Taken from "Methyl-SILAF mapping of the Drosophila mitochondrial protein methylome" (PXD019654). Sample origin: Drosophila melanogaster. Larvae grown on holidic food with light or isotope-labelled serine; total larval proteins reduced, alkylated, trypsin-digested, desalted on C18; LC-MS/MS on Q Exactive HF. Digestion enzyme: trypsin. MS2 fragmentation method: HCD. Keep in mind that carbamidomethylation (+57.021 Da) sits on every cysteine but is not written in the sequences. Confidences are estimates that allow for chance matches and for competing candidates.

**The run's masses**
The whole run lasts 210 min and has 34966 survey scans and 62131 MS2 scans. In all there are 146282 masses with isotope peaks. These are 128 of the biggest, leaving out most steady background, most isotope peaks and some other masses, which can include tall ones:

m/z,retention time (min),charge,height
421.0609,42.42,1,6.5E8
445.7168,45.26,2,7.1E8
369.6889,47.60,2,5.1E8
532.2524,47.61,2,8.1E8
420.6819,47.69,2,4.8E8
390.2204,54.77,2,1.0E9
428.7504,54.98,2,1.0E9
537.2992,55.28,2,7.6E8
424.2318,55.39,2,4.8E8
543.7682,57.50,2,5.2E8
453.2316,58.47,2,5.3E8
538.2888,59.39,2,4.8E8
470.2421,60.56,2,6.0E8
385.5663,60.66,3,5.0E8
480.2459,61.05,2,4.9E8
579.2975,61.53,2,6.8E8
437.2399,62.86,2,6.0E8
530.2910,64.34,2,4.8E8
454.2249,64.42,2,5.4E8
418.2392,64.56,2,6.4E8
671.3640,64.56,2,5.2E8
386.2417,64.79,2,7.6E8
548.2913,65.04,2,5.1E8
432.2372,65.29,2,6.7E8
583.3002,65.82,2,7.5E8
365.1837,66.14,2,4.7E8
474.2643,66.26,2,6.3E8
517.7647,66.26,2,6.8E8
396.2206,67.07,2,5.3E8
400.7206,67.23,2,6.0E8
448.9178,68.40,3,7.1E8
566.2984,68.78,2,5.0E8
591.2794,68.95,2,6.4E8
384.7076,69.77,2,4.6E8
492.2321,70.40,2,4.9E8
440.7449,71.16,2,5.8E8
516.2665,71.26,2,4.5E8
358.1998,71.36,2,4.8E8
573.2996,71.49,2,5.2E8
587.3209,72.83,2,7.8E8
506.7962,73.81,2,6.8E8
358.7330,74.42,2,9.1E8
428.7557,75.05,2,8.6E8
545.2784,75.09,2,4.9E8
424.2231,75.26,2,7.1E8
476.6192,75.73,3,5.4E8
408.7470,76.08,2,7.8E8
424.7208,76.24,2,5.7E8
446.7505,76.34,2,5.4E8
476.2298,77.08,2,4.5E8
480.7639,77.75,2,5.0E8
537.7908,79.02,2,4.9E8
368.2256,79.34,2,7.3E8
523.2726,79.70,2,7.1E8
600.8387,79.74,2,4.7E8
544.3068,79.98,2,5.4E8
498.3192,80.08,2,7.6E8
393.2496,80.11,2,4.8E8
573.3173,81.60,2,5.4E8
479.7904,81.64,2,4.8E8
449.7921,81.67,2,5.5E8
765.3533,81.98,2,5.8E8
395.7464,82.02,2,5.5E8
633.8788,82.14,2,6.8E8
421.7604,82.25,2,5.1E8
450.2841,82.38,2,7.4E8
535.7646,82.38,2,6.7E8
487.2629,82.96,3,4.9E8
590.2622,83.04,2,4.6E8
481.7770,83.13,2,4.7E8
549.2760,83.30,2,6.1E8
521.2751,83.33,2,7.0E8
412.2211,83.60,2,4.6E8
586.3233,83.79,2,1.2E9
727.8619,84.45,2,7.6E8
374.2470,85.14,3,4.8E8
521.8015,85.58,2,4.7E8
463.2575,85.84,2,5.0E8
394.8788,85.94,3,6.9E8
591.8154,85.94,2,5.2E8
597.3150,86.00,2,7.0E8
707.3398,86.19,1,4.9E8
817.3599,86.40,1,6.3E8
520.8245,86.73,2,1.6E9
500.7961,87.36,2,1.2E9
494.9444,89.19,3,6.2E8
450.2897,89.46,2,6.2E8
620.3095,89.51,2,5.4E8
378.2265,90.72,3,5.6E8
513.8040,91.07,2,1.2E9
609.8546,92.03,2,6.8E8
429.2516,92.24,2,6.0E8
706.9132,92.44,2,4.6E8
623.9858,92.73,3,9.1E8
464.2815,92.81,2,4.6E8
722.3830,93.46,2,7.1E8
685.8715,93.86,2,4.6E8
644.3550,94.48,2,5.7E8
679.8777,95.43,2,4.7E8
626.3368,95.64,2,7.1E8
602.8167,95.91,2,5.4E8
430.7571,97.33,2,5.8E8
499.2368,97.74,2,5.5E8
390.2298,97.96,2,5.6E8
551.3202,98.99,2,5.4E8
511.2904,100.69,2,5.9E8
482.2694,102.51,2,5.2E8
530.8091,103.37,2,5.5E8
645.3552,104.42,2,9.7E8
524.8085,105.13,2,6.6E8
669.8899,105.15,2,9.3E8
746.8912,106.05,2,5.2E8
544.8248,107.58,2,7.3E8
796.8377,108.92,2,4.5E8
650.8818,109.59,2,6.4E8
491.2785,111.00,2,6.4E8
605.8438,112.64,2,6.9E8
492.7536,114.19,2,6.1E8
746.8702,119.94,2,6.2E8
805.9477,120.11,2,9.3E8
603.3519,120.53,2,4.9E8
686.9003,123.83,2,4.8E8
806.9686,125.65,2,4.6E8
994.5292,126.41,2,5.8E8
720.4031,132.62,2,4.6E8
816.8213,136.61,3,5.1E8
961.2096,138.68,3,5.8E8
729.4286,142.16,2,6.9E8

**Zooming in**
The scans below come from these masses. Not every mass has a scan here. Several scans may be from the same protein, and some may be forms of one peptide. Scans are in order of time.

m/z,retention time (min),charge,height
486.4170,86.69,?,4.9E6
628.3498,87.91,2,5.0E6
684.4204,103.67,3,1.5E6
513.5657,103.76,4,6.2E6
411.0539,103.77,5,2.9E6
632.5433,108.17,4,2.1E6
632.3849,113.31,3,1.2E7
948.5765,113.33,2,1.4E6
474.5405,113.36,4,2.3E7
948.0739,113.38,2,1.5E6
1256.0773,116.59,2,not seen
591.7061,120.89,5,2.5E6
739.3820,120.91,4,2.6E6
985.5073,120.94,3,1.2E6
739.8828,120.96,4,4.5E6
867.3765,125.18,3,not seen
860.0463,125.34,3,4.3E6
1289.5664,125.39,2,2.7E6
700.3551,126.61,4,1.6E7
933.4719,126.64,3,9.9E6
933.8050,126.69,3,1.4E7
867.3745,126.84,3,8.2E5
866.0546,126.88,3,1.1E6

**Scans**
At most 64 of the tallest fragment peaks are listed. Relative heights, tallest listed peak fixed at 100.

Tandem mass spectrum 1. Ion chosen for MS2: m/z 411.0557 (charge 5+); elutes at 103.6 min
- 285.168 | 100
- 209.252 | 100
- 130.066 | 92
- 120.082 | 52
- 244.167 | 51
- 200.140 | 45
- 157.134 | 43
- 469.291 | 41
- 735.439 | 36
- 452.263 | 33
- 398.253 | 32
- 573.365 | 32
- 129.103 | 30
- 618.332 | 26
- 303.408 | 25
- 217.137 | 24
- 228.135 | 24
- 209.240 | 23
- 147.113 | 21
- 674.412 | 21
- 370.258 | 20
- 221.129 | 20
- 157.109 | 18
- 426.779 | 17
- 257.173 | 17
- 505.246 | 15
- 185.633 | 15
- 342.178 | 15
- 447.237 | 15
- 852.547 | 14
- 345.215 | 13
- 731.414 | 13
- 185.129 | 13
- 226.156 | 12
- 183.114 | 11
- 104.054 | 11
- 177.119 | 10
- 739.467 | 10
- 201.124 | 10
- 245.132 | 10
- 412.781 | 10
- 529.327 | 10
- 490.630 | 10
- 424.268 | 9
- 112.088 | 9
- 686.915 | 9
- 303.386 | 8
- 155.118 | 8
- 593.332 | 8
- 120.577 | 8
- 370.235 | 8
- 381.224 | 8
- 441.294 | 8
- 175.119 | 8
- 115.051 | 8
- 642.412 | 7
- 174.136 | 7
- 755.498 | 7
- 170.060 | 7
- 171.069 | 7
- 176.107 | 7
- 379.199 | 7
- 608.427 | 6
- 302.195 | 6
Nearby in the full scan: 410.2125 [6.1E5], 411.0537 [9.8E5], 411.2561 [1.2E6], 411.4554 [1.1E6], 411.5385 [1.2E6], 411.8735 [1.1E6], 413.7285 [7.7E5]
Assignments: 112.09: imm(R-17) | 120.08: imm(F) | 129.10: y1-18 | 147.11: y1 | 226.16: y2-18 | 244.17: y2 | 257.17: a2 | 285.17: b2 | 345.22: y3 | 370.26: a3 | 381.22: b3-17 | 398.25: b3 | 441.29: a4 | 452.26: b4-17 | 469.29: b4 | 490.63: y12^3 | 505.25: y4 | 529.33: internal PFRK | 618.33: y5 | 686.92: y11^2 | 731.41: y6 | 735.44: y12^2 | 739.47: internal PFRKPL
First choice: RQIALPFRKPLILCTPK (very high)
From: 2-oxoglutarate dehydrogenase, mitochondrial (Ogdh1, A8JNU6)

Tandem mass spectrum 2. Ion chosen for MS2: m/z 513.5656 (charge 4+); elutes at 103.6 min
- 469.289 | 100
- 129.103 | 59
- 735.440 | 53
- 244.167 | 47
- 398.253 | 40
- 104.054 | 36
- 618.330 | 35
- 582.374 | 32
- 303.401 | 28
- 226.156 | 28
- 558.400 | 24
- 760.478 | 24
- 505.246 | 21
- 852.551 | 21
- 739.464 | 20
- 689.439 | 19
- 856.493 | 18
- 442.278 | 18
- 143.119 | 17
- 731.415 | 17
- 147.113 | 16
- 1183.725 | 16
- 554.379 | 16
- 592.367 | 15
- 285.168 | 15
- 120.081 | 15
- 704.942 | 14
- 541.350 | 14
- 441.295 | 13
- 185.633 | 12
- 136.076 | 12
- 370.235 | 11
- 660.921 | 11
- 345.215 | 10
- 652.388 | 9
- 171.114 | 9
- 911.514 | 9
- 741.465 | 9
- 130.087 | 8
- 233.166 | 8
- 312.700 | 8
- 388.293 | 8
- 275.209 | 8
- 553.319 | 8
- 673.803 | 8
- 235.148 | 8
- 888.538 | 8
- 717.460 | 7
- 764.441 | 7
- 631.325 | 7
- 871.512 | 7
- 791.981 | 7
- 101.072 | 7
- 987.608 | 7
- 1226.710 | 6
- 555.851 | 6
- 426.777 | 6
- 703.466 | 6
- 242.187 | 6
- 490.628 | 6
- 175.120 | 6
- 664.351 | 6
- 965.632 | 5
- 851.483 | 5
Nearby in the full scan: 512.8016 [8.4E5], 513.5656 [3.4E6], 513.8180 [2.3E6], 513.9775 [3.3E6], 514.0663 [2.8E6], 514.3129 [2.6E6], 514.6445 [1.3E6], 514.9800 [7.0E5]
Same neutral mass as scan 1, at another charge and at about the same time. Recurring here: scan 1's y1, y2, y3, y4, y5, y6, y12^2 and y12^3.
Assignments: 101.07: imm(Q) | 120.08: imm(F) | 129.10: y1-18 | 130.09: y1-17 | 147.11: y1 | 226.16: y2-18 | 235.15: b4^2 | 244.17: y2 | 285.17: b2 | 345.22: y3 | 398.25: b3 | 441.30: a4 | 469.29: b4 | 490.63: y12^3 | 505.25: y4 | 554.38: a5 | 555.85: b9^2 | 582.37: b5 | 618.33: y5 | 660.92: b11^2 | 717.46: b12^2 | 731.42: y6 | 735.44: y12^2 | 739.46: internal PFRKPL | 791.98: y13^2
First choice: RQIALPFRKPLILCTPK (very high)
From: 2-oxoglutarate dehydrogenase, mitochondrial (Ogdh1, A8JNU6)
Further peaks fit a co-eluting peptide: MPKPVVQAMGILKK/3 at m/z 513.98, with 275.21: y2 | 388.29: y3 | 553.32: b5 | 558.40: y5 | 652.39: b6 | 689.44: y6 | 760.48: y7 | 851.48: b8 | 888.54: y8 | 987.61: y9 | 1183.73: y11

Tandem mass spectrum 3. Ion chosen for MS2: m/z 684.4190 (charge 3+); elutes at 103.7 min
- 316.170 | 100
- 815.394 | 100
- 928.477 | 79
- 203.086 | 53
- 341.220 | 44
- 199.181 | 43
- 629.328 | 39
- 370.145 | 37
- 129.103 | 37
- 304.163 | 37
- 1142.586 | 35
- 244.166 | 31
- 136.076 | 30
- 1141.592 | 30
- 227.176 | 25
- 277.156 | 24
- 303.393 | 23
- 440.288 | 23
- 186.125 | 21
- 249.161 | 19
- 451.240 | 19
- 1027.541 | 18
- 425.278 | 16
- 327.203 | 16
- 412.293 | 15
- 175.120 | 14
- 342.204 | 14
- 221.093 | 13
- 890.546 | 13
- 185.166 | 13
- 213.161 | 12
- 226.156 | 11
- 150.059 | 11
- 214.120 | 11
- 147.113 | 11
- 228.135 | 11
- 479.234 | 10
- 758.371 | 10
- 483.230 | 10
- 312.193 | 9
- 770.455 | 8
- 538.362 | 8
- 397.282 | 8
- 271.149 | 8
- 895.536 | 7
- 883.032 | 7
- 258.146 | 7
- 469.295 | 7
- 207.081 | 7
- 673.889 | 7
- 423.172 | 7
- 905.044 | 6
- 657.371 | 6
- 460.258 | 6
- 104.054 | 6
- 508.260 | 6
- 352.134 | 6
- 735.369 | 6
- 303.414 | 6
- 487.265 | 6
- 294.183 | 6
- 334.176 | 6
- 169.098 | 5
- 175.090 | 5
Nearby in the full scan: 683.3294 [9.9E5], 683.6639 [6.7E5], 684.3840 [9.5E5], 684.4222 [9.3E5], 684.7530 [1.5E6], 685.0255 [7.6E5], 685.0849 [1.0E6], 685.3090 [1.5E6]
Same neutral mass as scan 2, in a different charge state and at about the same time. Shared peaks include scan 2's b4, y1 and y2.
Assignments: 129.10: y1-18 | 147.11: y1 | 226.16: y2-18 | 244.17: y2 | 327.20: y3-18 | 469.30: b4 | 895.54: b15-18^2
First choice: RQIALPFRKPLILCTPK (low)
From: 2-oxoglutarate dehydrogenase, mitochondrial (Ogdh1, A8JNU6), if the peptide is right

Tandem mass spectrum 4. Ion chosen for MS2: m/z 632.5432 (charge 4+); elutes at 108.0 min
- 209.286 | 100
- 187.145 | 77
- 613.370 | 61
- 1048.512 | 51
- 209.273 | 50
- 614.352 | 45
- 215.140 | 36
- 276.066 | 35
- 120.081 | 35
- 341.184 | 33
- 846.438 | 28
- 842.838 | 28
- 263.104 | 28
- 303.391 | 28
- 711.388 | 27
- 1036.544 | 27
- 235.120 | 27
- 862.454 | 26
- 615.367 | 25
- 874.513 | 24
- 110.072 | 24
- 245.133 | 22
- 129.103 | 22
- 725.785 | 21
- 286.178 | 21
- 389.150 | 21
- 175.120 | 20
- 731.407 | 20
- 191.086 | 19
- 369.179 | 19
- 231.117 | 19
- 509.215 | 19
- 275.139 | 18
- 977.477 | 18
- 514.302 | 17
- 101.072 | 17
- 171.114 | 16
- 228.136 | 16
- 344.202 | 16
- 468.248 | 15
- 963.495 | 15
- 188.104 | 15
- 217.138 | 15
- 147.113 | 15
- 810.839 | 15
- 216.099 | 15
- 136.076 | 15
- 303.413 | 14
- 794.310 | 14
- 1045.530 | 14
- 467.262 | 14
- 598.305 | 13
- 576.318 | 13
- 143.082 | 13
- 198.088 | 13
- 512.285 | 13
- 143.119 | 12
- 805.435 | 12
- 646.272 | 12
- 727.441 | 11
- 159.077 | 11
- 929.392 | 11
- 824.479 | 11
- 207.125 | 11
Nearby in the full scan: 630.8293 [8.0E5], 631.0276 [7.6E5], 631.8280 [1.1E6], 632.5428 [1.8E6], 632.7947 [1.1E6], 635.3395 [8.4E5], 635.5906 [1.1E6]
Assignments: 101.07: a1 | 110.07: imm(H) | 175.12: y1 | 188.10: a2 | 198.09: b2-18 | 216.10: b2 | 344.20: internal LVM | 369.18: b4-17 | 467.26: b5-18 | 468.25: b5-17 | 509.22: y4 | 598.31: b6-18 | 646.27: y5 | 711.39: b7-18 | 725.79: y13^2 | 794.31: y14^2 | 810.84: y15-64^2 | 824.48: b8-18 | 842.84: y15^2 | 929.39: y8
First choice: QSGLVMLLPHGMEGM(ox)GPEHSSCR via the M+1 peak (low); or QSGLVMLLPHGM(ox)EGMGPEHSSCR via the M+1 peak (very low)
The site of the modification is ambiguous.
From: 2-oxoglutarate dehydrogenase, mitochondrial (Ogdh1, A8JNU6)

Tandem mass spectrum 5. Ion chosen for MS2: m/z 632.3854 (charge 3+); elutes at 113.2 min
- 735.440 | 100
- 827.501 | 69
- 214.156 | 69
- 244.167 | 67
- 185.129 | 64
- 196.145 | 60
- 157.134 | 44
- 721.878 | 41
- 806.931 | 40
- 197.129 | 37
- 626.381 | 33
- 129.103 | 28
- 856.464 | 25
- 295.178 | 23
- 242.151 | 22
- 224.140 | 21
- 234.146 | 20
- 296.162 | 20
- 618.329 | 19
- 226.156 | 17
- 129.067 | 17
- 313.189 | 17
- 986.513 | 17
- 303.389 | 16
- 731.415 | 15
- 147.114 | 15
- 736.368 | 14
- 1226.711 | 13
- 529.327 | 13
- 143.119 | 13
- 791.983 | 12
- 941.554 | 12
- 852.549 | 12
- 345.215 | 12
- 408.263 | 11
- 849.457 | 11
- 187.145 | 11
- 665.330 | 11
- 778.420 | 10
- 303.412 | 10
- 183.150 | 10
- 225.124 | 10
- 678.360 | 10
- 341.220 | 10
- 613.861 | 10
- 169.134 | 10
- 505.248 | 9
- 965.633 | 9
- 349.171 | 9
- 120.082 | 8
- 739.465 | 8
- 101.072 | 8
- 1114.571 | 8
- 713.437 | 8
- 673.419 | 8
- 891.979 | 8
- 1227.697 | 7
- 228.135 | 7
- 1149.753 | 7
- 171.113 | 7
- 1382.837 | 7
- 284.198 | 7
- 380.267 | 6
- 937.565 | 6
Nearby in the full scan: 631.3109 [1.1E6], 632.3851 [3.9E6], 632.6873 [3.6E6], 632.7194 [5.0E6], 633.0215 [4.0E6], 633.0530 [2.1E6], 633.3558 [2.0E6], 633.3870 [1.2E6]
Compared with scan 2, the neutral mass is about 156.10 Da lighter. Recurring here: scan 2's y1, y2, y3, y4, y5, y6, y12^2 and y13^2. Shifted by that mass: that scan's b3 to 242.15 (b2 here), b4 to 313.19 (b3 here).
Assignments: 101.07: a1 | 120.08: imm(F) | 129.10: y1-18 | 147.11: y1 | 157.13: internal IA-28 | 185.13: internal IA | 214.16: a2 | 224.14: b2-18 | 225.12: b2-17 | 226.16: y2-18 | 242.15: b2 | 244.17: y2 | 295.18: b3-18 | 296.16: b3-17 | 313.19: b3 | 345.22: y3 | 408.26: b4-18 | 505.25: y4 | 529.33: internal PFRK | 618.33: y5 | 626.38: parent-18^3 | 731.42: y6 | 735.44: y12^2 | 739.47: internal PFRKPL | 791.98: y13^2 | 827.50: y14^2 | 937.57: b8-17 | 941.55: y8
First choice: QIALPFRKPLILCTPK (very high)
From: 2-oxoglutarate dehydrogenase, mitochondrial (Ogdh1, A8JNU6)

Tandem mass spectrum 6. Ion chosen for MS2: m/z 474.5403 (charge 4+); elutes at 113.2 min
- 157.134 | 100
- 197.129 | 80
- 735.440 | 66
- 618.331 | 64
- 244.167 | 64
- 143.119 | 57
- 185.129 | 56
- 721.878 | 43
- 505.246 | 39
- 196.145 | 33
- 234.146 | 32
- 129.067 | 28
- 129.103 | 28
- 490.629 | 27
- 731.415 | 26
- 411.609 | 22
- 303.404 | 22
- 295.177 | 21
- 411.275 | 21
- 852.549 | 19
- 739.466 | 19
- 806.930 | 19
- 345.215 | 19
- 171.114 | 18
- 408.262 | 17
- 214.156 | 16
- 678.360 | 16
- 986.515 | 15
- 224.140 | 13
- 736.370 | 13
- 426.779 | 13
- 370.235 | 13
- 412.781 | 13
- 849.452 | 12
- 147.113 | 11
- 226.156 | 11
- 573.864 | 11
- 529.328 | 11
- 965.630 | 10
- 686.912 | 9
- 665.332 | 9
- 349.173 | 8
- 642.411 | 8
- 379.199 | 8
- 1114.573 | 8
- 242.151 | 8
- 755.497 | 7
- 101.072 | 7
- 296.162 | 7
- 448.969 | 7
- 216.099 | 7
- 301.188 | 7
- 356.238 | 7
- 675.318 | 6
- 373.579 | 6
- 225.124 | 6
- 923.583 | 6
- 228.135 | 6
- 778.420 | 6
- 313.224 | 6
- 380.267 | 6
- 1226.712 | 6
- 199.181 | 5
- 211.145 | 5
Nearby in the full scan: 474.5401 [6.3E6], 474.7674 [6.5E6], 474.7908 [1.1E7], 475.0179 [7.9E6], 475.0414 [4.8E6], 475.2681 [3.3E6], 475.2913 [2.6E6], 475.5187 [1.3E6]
The same neutral mass as scan 5, at another charge and at about the same time. The peaks in common include scan 5's b2, y1, y2, y3, y4, y5, y6 and y12^2.
Assignments: 101.07: a1 | 129.10: y1-18 | 147.11: y1 | 214.16: a2 | 224.14: b2-18 | 225.12: b2-17 | 226.16: y2-18 | 242.15: b2 | 244.17: y2 | 295.18: b3-18 | 296.16: b3-17 | 345.22: y3 | 408.26: b4-18 | 490.63: y12^3 | 505.25: y4 | 529.33: internal PFRK | 573.86: b10-18^2 | 618.33: y5 | 686.91: y11^2 | 731.42: y6 | 735.44: y12^2 | 739.47: internal PFRKPL
First choice: QIALPFRKPLILCTPK (very high)
From: 2-oxoglutarate dehydrogenase, mitochondrial (Ogdh1, A8JNU6)

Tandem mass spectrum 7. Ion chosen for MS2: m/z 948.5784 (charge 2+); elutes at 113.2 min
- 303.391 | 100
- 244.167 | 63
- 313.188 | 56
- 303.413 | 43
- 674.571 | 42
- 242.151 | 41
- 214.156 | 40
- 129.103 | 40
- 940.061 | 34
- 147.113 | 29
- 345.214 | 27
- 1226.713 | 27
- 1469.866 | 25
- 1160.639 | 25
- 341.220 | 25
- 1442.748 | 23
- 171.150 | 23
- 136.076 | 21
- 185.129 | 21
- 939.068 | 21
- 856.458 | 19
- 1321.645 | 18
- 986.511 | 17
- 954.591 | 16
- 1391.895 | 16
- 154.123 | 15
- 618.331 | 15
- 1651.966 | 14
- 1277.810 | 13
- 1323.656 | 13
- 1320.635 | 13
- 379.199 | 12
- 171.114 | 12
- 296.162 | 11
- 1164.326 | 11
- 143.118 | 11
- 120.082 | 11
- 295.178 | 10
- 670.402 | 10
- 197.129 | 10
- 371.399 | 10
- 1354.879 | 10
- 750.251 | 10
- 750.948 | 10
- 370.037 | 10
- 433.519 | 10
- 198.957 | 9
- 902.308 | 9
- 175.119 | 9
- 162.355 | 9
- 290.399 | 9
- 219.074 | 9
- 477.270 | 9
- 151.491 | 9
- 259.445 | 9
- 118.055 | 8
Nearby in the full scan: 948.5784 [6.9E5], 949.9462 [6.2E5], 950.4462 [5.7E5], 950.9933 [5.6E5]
Assignments: 120.08: imm(F) | 129.10: y1-18 | 147.11: y1 | 214.16: a2 | 242.15: b2 | 244.17: y2 | 295.18: b3-18 | 296.16: b3-17 | 313.19: b3 | 345.21: y3 | 618.33: y5 | 670.40: b6 | 939.07: parent-18^2 | 954.59: b8 | 1277.81: b11 | 1469.87: y12 | 1651.97: b14
First choice: QIALPFRKPLILCTPK via the M+1 peak (very high)
From: 2-oxoglutarate dehydrogenase, mitochondrial (Ogdh1, A8JNU6)

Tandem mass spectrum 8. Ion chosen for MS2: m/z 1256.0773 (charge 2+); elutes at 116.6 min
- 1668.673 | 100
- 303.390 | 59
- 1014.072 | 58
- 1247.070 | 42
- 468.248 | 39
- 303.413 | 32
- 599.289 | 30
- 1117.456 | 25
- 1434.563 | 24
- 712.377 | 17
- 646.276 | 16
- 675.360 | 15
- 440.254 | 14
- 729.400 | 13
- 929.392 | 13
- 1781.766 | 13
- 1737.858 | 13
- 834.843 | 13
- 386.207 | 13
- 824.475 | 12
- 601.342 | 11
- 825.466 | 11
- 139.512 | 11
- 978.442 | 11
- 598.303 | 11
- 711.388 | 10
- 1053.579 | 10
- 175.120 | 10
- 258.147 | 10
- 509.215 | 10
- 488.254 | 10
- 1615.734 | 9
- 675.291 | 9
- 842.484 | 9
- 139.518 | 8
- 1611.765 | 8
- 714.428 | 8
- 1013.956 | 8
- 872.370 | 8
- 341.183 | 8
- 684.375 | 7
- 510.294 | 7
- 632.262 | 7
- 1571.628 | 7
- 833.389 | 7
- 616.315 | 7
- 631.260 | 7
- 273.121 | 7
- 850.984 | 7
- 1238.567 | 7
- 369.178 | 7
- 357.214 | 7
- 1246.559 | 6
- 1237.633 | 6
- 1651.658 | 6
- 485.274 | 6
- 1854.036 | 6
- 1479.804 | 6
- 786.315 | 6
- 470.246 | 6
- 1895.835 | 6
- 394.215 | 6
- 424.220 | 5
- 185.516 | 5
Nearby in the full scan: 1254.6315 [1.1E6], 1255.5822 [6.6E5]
Assignments: 175.12: y1 | 258.15: internal SGL | 273.12: b3 | 357.21: internal SGLV | 369.18: b4-17 | 386.21: b4 | 468.25: b5-17 | 485.27: b5 | 509.22: y4 | 598.30: b6-18 | 599.29: b6-17 | 616.32: b6 | 646.28: y5 | 711.39: b7-18 | 712.38: b7-17 | 729.40: b7 | 786.32: y14^2 | 824.48: b8-18 | 834.84: y15^2 | 842.48: b8 | 872.37: y7 | 929.39: y8 | 1117.46: y10 | 1247.07: parent-17^2 | 1434.56: y13 | 1571.63: y14 | 1651.66: y15-17 | 1668.67: y15 | 1781.77: y16
First choice: QSGLVMLLPHGMEGMGPEHSSCR via the M+1 peak (very high)
From: 2-oxoglutarate dehydrogenase, mitochondrial (Ogdh1, A8JNU6)

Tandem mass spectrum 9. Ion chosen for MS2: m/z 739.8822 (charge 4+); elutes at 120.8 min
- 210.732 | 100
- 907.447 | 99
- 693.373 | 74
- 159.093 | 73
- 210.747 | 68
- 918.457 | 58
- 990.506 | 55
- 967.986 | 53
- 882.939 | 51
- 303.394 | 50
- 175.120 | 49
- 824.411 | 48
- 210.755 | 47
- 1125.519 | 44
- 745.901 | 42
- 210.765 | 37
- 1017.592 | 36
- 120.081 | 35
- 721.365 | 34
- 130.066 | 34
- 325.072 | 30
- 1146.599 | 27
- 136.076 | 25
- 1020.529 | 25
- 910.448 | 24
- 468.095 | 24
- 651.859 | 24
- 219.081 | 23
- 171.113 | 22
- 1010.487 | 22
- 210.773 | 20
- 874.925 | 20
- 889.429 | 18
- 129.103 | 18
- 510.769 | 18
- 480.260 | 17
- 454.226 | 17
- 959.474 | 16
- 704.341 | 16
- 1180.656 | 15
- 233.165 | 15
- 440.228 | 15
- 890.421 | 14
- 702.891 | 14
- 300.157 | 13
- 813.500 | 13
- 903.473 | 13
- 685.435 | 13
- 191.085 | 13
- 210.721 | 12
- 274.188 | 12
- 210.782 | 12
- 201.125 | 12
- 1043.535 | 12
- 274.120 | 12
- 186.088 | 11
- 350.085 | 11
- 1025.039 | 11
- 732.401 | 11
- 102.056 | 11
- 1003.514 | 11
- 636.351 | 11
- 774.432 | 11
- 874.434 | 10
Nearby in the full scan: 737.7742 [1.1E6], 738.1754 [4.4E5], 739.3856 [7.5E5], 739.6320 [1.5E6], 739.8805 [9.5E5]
Assignments: 136.08: imm(Y) | 159.09: imm(W) | 171.11: internal VA | 175.12: y1 | 186.09: internal AN | 454.23: b7^2 | 510.77: b8^2 | 651.86: y10^2 | 693.37: y11-18^2 | 704.34: b6-17 | 721.37: b6 | 745.90: y12^2 | 882.94: y14^2 | 889.43: b7-18 | 890.42: b7-17 | 907.45: b7 | 918.46: y15^2 | 959.47: y16-17^2 | 967.99: y16^2 | 1020.53: b8
First choice: QLHDINWIVANCSTPANYYHILRR via the M+2 peak (high)
From: 2-oxoglutarate dehydrogenase, mitochondrial (Ogdh1, A8JNU6)

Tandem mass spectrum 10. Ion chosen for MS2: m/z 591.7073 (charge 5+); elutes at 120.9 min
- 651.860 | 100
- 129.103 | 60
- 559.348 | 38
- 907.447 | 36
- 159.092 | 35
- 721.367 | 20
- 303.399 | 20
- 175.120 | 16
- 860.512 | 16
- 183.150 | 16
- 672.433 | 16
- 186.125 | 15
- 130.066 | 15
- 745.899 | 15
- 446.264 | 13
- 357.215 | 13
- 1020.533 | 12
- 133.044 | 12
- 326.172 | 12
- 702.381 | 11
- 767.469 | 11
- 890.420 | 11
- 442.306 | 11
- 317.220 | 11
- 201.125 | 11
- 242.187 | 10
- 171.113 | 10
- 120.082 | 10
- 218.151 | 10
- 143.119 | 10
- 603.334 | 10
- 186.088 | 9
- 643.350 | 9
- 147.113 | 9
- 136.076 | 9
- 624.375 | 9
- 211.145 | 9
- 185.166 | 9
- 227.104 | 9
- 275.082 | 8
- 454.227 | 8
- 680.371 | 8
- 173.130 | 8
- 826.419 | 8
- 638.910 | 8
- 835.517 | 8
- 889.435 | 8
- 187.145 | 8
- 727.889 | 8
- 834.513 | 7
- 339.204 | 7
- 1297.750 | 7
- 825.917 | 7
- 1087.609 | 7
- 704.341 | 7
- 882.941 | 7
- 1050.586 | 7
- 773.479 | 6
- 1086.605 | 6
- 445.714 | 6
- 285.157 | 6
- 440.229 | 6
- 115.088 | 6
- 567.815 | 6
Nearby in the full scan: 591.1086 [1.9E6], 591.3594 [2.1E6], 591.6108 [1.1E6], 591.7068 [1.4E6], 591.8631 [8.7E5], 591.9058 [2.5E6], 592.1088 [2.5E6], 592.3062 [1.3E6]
Assignments: 133.04: imm(C(cam)) | 136.08: imm(Y) | 159.09: imm(W) | 175.12: y1 | 285.16: internal VAN | 445.71: b7-17^2 | 454.23: b7^2 | 567.82: y8^2 | 603.33: y9^2 | 643.35: y10-17^2 | 651.86: y10^2 | 702.38: y11^2 | 704.34: b6-17 | 721.37: b6 | 745.90: y12^2 | 825.92: y13^2 | 826.42: y13^2 isotope | 882.94: y14^2 | 889.44: b7-18 | 890.42: b7-17 | 907.45: b7 | 1020.53: b8
First choice: QLHDINWIVANCSTPANYYHILRR (high)
From: 2-oxoglutarate dehydrogenase, mitochondrial (Ogdh1, A8JNU6)

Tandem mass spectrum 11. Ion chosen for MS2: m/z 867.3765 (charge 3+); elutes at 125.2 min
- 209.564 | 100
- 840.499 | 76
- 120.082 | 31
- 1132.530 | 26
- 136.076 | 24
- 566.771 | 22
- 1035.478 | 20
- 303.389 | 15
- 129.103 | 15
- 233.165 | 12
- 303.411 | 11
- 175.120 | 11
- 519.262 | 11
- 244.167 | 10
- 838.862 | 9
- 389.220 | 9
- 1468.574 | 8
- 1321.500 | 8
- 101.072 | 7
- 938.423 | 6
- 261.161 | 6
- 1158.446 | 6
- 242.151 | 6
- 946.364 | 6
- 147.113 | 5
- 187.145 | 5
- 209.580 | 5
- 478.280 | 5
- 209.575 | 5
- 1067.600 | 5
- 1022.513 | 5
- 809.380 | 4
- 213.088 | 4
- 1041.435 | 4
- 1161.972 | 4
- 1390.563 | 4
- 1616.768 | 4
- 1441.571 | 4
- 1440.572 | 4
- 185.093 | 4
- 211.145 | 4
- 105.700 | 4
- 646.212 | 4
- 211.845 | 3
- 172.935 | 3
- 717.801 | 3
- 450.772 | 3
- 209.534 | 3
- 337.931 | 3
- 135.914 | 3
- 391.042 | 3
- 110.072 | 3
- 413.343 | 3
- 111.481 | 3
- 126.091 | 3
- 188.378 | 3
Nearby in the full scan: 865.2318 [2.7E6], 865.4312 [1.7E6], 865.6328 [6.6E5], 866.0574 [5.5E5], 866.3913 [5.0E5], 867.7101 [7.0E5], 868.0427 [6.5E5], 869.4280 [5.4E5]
Assignments: 101.07: imm(Q) | 120.08: imm(F) | 136.08: imm(Y) | 175.12: y1 | 233.17: a2 | 261.16: b2 | 389.22: b3 | 478.28: y4 | 566.77: y10^2 | 809.38: y7 | 838.86: y14^2 | 938.42: y8 | 1035.48: y9 | 1132.53: y10 | 1158.45: b10 | 1161.97: y20-17^2 | 1321.50: b11 | 1440.57: a12 | 1441.57: a12 isotope | 1468.57: b12
First choice: FLQMSSDDPDYFPPESDEFGVR + a sodium ion in place of a proton (+21.982 Da) (site open) (high)
From: 2-oxoglutarate dehydrogenase, mitochondrial (Ogdh1, A8JNU6)

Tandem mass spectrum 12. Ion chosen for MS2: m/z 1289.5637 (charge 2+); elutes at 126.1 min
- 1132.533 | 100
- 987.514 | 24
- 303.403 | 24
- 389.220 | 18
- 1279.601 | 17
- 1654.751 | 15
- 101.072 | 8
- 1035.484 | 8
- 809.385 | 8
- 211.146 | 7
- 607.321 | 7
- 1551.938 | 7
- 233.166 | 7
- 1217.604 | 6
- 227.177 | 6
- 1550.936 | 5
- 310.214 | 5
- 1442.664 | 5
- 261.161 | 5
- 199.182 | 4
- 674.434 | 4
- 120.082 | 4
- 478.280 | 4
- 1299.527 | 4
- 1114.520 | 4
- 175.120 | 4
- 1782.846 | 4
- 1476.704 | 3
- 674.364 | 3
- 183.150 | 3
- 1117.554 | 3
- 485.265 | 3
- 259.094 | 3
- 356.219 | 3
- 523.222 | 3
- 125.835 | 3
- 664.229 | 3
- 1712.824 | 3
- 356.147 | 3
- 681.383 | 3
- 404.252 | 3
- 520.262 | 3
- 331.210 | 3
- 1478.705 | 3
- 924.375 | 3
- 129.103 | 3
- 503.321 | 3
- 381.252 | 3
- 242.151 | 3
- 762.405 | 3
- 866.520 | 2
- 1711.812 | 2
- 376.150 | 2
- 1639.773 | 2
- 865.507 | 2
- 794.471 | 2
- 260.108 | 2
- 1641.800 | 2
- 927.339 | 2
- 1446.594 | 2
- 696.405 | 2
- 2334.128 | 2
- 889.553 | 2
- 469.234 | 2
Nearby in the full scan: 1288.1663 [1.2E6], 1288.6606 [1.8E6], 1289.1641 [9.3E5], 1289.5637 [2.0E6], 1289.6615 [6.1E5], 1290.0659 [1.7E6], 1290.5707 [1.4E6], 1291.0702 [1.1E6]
Relative to scan 11, this peptide measures about 21.99 Da lighter. The peaks in common include scan 11's b2, b3, y1, y4, y7, y9 and y10. Shifted by that mass: scan 11's b11 to 1299.53, b12 to 1446.59.
Assignments: 101.07: imm(Q) | 120.08: imm(F) | 175.12: y1 | 233.17: a2 | 242.15: internal LQ | 260.11: internal QM | 261.16: b2 | 331.21: y3 | 376.15: internal PDY | 389.22: b3 | 478.28: y4 | 520.26: b4 | 523.22: internal PDYF | 607.32: y5 | 809.39: y7 | 924.38: b8 | 1035.48: y9 | 1114.52: y10-18 | 1132.53: y10 | 1279.60: y11 | 1299.53: b11 | 1442.66: y12 | 1446.59: b12 | 1654.75: y14
First choice: FLQMSSDDPDYFPPESDEFGVR (very high)
From: 2-oxoglutarate dehydrogenase, mitochondrial (Ogdh1, A8JNU6)

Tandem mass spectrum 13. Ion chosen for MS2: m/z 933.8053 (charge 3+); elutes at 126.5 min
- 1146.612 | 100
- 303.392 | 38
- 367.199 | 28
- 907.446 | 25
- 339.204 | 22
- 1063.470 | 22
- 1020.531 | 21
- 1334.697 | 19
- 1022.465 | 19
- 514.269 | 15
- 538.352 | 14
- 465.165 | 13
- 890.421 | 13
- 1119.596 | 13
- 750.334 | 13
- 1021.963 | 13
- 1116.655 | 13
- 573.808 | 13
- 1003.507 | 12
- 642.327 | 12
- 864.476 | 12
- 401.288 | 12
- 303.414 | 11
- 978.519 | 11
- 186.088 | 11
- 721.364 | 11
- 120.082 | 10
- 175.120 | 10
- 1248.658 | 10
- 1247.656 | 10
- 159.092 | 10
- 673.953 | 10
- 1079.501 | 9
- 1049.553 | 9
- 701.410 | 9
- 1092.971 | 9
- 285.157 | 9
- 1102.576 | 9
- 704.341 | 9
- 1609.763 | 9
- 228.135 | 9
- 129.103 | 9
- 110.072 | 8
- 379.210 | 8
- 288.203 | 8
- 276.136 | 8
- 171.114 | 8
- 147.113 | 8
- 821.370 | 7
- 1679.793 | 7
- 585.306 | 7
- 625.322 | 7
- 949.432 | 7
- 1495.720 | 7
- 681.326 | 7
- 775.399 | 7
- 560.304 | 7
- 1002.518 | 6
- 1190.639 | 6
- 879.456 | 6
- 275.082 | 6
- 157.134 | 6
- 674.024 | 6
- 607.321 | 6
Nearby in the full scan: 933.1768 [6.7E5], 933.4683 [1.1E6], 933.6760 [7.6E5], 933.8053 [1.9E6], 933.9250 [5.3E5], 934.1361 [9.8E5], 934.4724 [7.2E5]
Assignments: 110.07: imm(H) | 159.09: imm(W) | 171.11: internal VA | 175.12: y1 | 186.09: internal AN | 228.14: internal IN | 275.08: internal NC | 285.16: internal VAN | 288.20: y2 | 379.21: b3 | 401.29: y3 | 538.35: y4 | 560.30: b9^2 | 573.81: y9^2 | 607.32: b5 | 701.41: y5 | 704.34: b6-17 | 721.36: b6 | 864.48: y6 | 879.46: a7 | 890.42: b7-17 | 907.45: b7 | 978.52: y7 | 1002.52: b8-18 | 1003.51: b8-17 | 1020.53: b8 | 1049.55: y8 | 1102.58: b9-17 | 1119.60: b9 | 1146.61: y9 | 1190.64: b10 | 1247.66: y10 | 1248.66: y10 isotope | 1334.70: y11 | 1679.79: y14
First choice: QLHDINWIVANCSTPANYYHILR via the M+1 peak (very high)
From: 2-oxoglutarate dehydrogenase, mitochondrial (Ogdh1, A8JNU6)

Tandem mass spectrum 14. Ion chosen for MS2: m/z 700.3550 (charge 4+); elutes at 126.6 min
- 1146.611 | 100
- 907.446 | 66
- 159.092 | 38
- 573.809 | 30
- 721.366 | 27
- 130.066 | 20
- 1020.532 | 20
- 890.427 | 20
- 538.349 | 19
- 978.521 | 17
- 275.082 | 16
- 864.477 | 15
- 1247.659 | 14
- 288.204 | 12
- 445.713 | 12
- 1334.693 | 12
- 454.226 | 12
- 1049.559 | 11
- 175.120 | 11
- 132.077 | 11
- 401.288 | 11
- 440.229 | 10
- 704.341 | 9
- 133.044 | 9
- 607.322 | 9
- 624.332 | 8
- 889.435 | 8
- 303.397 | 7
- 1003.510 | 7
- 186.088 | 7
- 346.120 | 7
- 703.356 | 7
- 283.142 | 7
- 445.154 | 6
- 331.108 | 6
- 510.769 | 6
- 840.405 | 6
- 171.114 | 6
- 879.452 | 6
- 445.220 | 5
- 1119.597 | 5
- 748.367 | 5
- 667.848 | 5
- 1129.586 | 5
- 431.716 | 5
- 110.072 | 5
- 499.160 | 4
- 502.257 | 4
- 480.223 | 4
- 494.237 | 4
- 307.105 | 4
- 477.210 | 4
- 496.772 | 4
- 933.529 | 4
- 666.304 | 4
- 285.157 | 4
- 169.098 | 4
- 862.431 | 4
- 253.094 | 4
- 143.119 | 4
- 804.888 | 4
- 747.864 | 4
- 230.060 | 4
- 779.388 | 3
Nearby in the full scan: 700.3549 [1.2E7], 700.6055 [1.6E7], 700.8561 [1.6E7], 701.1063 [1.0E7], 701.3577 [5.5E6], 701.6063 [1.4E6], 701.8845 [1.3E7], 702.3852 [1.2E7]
Against scan 10, this peptide measures about 156.11 Da lighter. Shared peaks include scan 10's b6, b7, b7^2, b8 and y1. Shifted by that mass, divided by the ion's charge: scan 10's y10^2 to 573.81 (y9^2 here), y11^2 to 624.33 (y10^2 here), y12^2 to 667.85 (y11^2 here), y13^2 to 747.86 (y12^2 here), y14^2 to 804.89 (y13^2 here).
Assignments: 110.07: imm(H) | 133.04: imm(C(cam)) | 143.12: internal VA-28 | 159.09: imm(W) | 169.10: internal PA | 171.11: internal VA | 175.12: y1 | 186.09: internal AN | 253.09: internal HD | 275.08: internal NC | 283.14: internal PAN | 285.16: internal VAN | 288.20: y2 | 346.12: internal ANC | 401.29: y3 | 445.22: b7-18^2 | 445.71: b7-17^2 | 454.23: b7^2 | 477.21: b4-17 | 480.22: internal HDIN | 494.24: b4 | 502.26: b8-17^2 | 510.77: b8^2 | 538.35: y4 | 573.81: y9^2 | 607.32: b5 | 624.33: y10^2 | 667.85: y11^2 | 703.36: b6-18 | 704.34: b6-17 | 721.37: b6 | 747.86: y12^2 | 748.37: y12^2 isotope | 804.89: y13^2 | 840.41: y14^2 | 864.48: y6 | 879.45: a7 | 889.44: b7-18 | 890.43: b7-17 | 907.45: b7 | 978.52: y7 | 1003.51: b8-17 | 1020.53: b8 | 1049.56: y8 | 1119.60: b9 | 1129.59: y9-17 | 1146.61: y9 | 1247.66: y10 | 1334.69: y11
First choice: QLHDINWIVANCSTPANYYHILR (very high)
From: 2-oxoglutarate dehydrogenase, mitochondrial (Ogdh1, A8JNU6)

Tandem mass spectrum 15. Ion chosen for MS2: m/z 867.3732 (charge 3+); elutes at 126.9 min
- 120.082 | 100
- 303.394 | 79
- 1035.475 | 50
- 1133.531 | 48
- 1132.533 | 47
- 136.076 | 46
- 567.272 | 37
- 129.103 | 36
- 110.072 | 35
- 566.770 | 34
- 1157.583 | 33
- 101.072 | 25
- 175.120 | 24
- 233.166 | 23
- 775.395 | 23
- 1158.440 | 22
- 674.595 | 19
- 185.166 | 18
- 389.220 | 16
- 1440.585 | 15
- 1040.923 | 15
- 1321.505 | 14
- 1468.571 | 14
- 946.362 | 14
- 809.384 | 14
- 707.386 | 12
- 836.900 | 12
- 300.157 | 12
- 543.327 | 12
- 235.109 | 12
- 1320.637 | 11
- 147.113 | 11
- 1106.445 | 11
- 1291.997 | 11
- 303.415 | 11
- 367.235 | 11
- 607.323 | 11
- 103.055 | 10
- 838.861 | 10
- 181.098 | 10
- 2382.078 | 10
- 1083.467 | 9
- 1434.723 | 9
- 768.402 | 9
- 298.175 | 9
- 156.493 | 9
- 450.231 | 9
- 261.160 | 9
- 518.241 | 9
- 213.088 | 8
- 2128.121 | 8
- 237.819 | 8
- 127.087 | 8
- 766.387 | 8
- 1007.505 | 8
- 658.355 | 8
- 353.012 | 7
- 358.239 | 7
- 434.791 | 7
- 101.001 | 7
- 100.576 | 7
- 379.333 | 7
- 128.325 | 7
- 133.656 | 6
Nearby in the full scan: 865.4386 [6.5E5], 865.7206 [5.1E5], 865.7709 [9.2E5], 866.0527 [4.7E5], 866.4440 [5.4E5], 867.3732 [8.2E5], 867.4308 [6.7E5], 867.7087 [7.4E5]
The same precursor as scan 11, but 2 min later. Recurring here: that scan's b11, b12, y1, y7, y9, y10, y10^2 and y14^2.
Assignments: 101.07: imm(Q) | 120.08: imm(F) | 136.08: imm(Y) | 175.12: y1 | 213.09: internal DP | 233.17: a2 | 261.16: b2 | 389.22: b3 | 518.24: y9^2 | 566.77: y10^2 | 567.27: y10^2 isotope | 607.32: y5 | 809.38: y7 | 838.86: y14^2 | 1035.48: y9 | 1040.92: y18^2 | 1106.45: y19^2 | 1132.53: y10 | 1133.53: y10 isotope | 1158.44: b10 | 1321.51: b11 | 1440.59: a12 | 1468.57: b12
First choice: FLQMSSDDPDYFPPESDEFGVR, carrying a sodium ion in place of a proton (+21.982 Da) at an undetermined site (high)
From: 2-oxoglutarate dehydrogenase, mitochondrial (Ogdh1, A8JNU6)

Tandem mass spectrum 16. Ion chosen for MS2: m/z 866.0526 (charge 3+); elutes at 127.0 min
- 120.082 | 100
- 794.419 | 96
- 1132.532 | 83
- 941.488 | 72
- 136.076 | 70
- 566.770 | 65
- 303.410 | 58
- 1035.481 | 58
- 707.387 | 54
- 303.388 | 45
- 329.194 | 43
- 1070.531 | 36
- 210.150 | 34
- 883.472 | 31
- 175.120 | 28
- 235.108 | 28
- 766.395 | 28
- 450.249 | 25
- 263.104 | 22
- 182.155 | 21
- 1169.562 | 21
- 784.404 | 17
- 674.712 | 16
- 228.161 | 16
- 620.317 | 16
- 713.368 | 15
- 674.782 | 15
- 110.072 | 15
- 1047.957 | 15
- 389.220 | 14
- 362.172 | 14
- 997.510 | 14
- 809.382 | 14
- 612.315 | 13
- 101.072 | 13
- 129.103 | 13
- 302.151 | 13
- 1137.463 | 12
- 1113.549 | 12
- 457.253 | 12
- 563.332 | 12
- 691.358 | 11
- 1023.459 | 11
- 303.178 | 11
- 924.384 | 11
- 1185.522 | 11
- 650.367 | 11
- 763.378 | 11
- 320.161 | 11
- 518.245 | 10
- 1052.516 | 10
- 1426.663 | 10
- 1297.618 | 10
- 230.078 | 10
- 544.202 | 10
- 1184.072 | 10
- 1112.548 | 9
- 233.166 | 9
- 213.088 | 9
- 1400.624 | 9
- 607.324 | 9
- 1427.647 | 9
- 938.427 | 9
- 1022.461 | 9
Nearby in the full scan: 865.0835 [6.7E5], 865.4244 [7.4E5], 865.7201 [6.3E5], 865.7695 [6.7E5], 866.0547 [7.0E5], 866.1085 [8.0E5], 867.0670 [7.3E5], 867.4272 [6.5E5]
Assignments: 101.07: imm(Q) | 120.08: imm(F) | 136.08: imm(Y) | 175.12: y1 | 233.17: a2 | 389.22: b3 | 518.25: y9^2 | 566.77: y10^2 | 607.32: y5 | 809.38: y7 | 938.43: y8 | 1035.48: y9 | 1132.53: y10
First choice: FLQM(ox)SSDDPDYFPPESDEFGVR via the M+2 peak (moderate); or FLQMSSDDP(ox)DYFPPESDEFGVR via the M+2 peak (very low)
The site of the modification is ambiguous.
From: 2-oxoglutarate dehydrogenase, mitochondrial (Ogdh1, A8JNU6)

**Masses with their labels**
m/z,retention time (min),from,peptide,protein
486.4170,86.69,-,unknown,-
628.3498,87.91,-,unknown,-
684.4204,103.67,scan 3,RQIALPFRKPLILCTPK (uncertain),"Ogdh1, if the peptide is right"
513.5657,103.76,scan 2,RQIALPFRKPLILCTPK,Ogdh1
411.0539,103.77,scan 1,RQIALPFRKPLILCTPK,Ogdh1
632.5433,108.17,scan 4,QSGLVMLLPHGMEGM(ox)GPEHSSCR via the M+1 peak (site uncertain),Ogdh1
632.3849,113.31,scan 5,QIALPFRKPLILCTPK,Ogdh1
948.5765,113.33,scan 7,QIALPFRKPLILCTPK via the M+1 peak,Ogdh1
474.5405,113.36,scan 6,QIALPFRKPLILCTPK,Ogdh1
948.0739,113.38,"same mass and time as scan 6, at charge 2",QIALPFRKPLILCTPK,Ogdh1
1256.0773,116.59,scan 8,QSGLVMLLPHGMEGMGPEHSSCR via the M+1 peak,Ogdh1
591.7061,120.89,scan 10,QLHDINWIVANCSTPANYYHILRR,Ogdh1
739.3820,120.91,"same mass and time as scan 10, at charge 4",QLHDINWIVANCSTPANYYHILRR,Ogdh1
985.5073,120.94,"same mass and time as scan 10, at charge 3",QLHDINWIVANCSTPANYYHILRR,Ogdh1
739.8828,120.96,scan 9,QLHDINWIVANCSTPANYYHILRR via the M+2 peak,Ogdh1
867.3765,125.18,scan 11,"FLQMSSDDPDYFPPESDEFGVR plus a sodium ion in place of a proton (+21.982 Da), site not determined",Ogdh1
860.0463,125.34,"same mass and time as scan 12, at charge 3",FLQMSSDDPDYFPPESDEFGVR,Ogdh1
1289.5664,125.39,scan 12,FLQMSSDDPDYFPPESDEFGVR,Ogdh1
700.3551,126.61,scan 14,QLHDINWIVANCSTPANYYHILR,Ogdh1
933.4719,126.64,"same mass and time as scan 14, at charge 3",QLHDINWIVANCSTPANYYHILR,Ogdh1
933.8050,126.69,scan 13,QLHDINWIVANCSTPANYYHILR via the M+1 peak,Ogdh1
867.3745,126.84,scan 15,"FLQMSSDDPDYFPPESDEFGVR plus a sodium ion in place of a proton (+21.982 Da), site not determined",Ogdh1
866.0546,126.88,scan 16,FLQM(ox)SSDDPDYFPPESDEFGVR via the M+2 peak (site uncertain),Ogdh1

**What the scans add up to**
- Scans 1, 2, 4, 5, 6, 7, 8, 9, 10, 11, 12, 13, 14, 15 and 16: 6 peptides of 2-oxoglutarate dehydrogenase, mitochondrial (Ogdh1, A8JNU6). These scans cover residues 765-787 and 791-852 of its 1105 residues. Scan 3 may belong here too.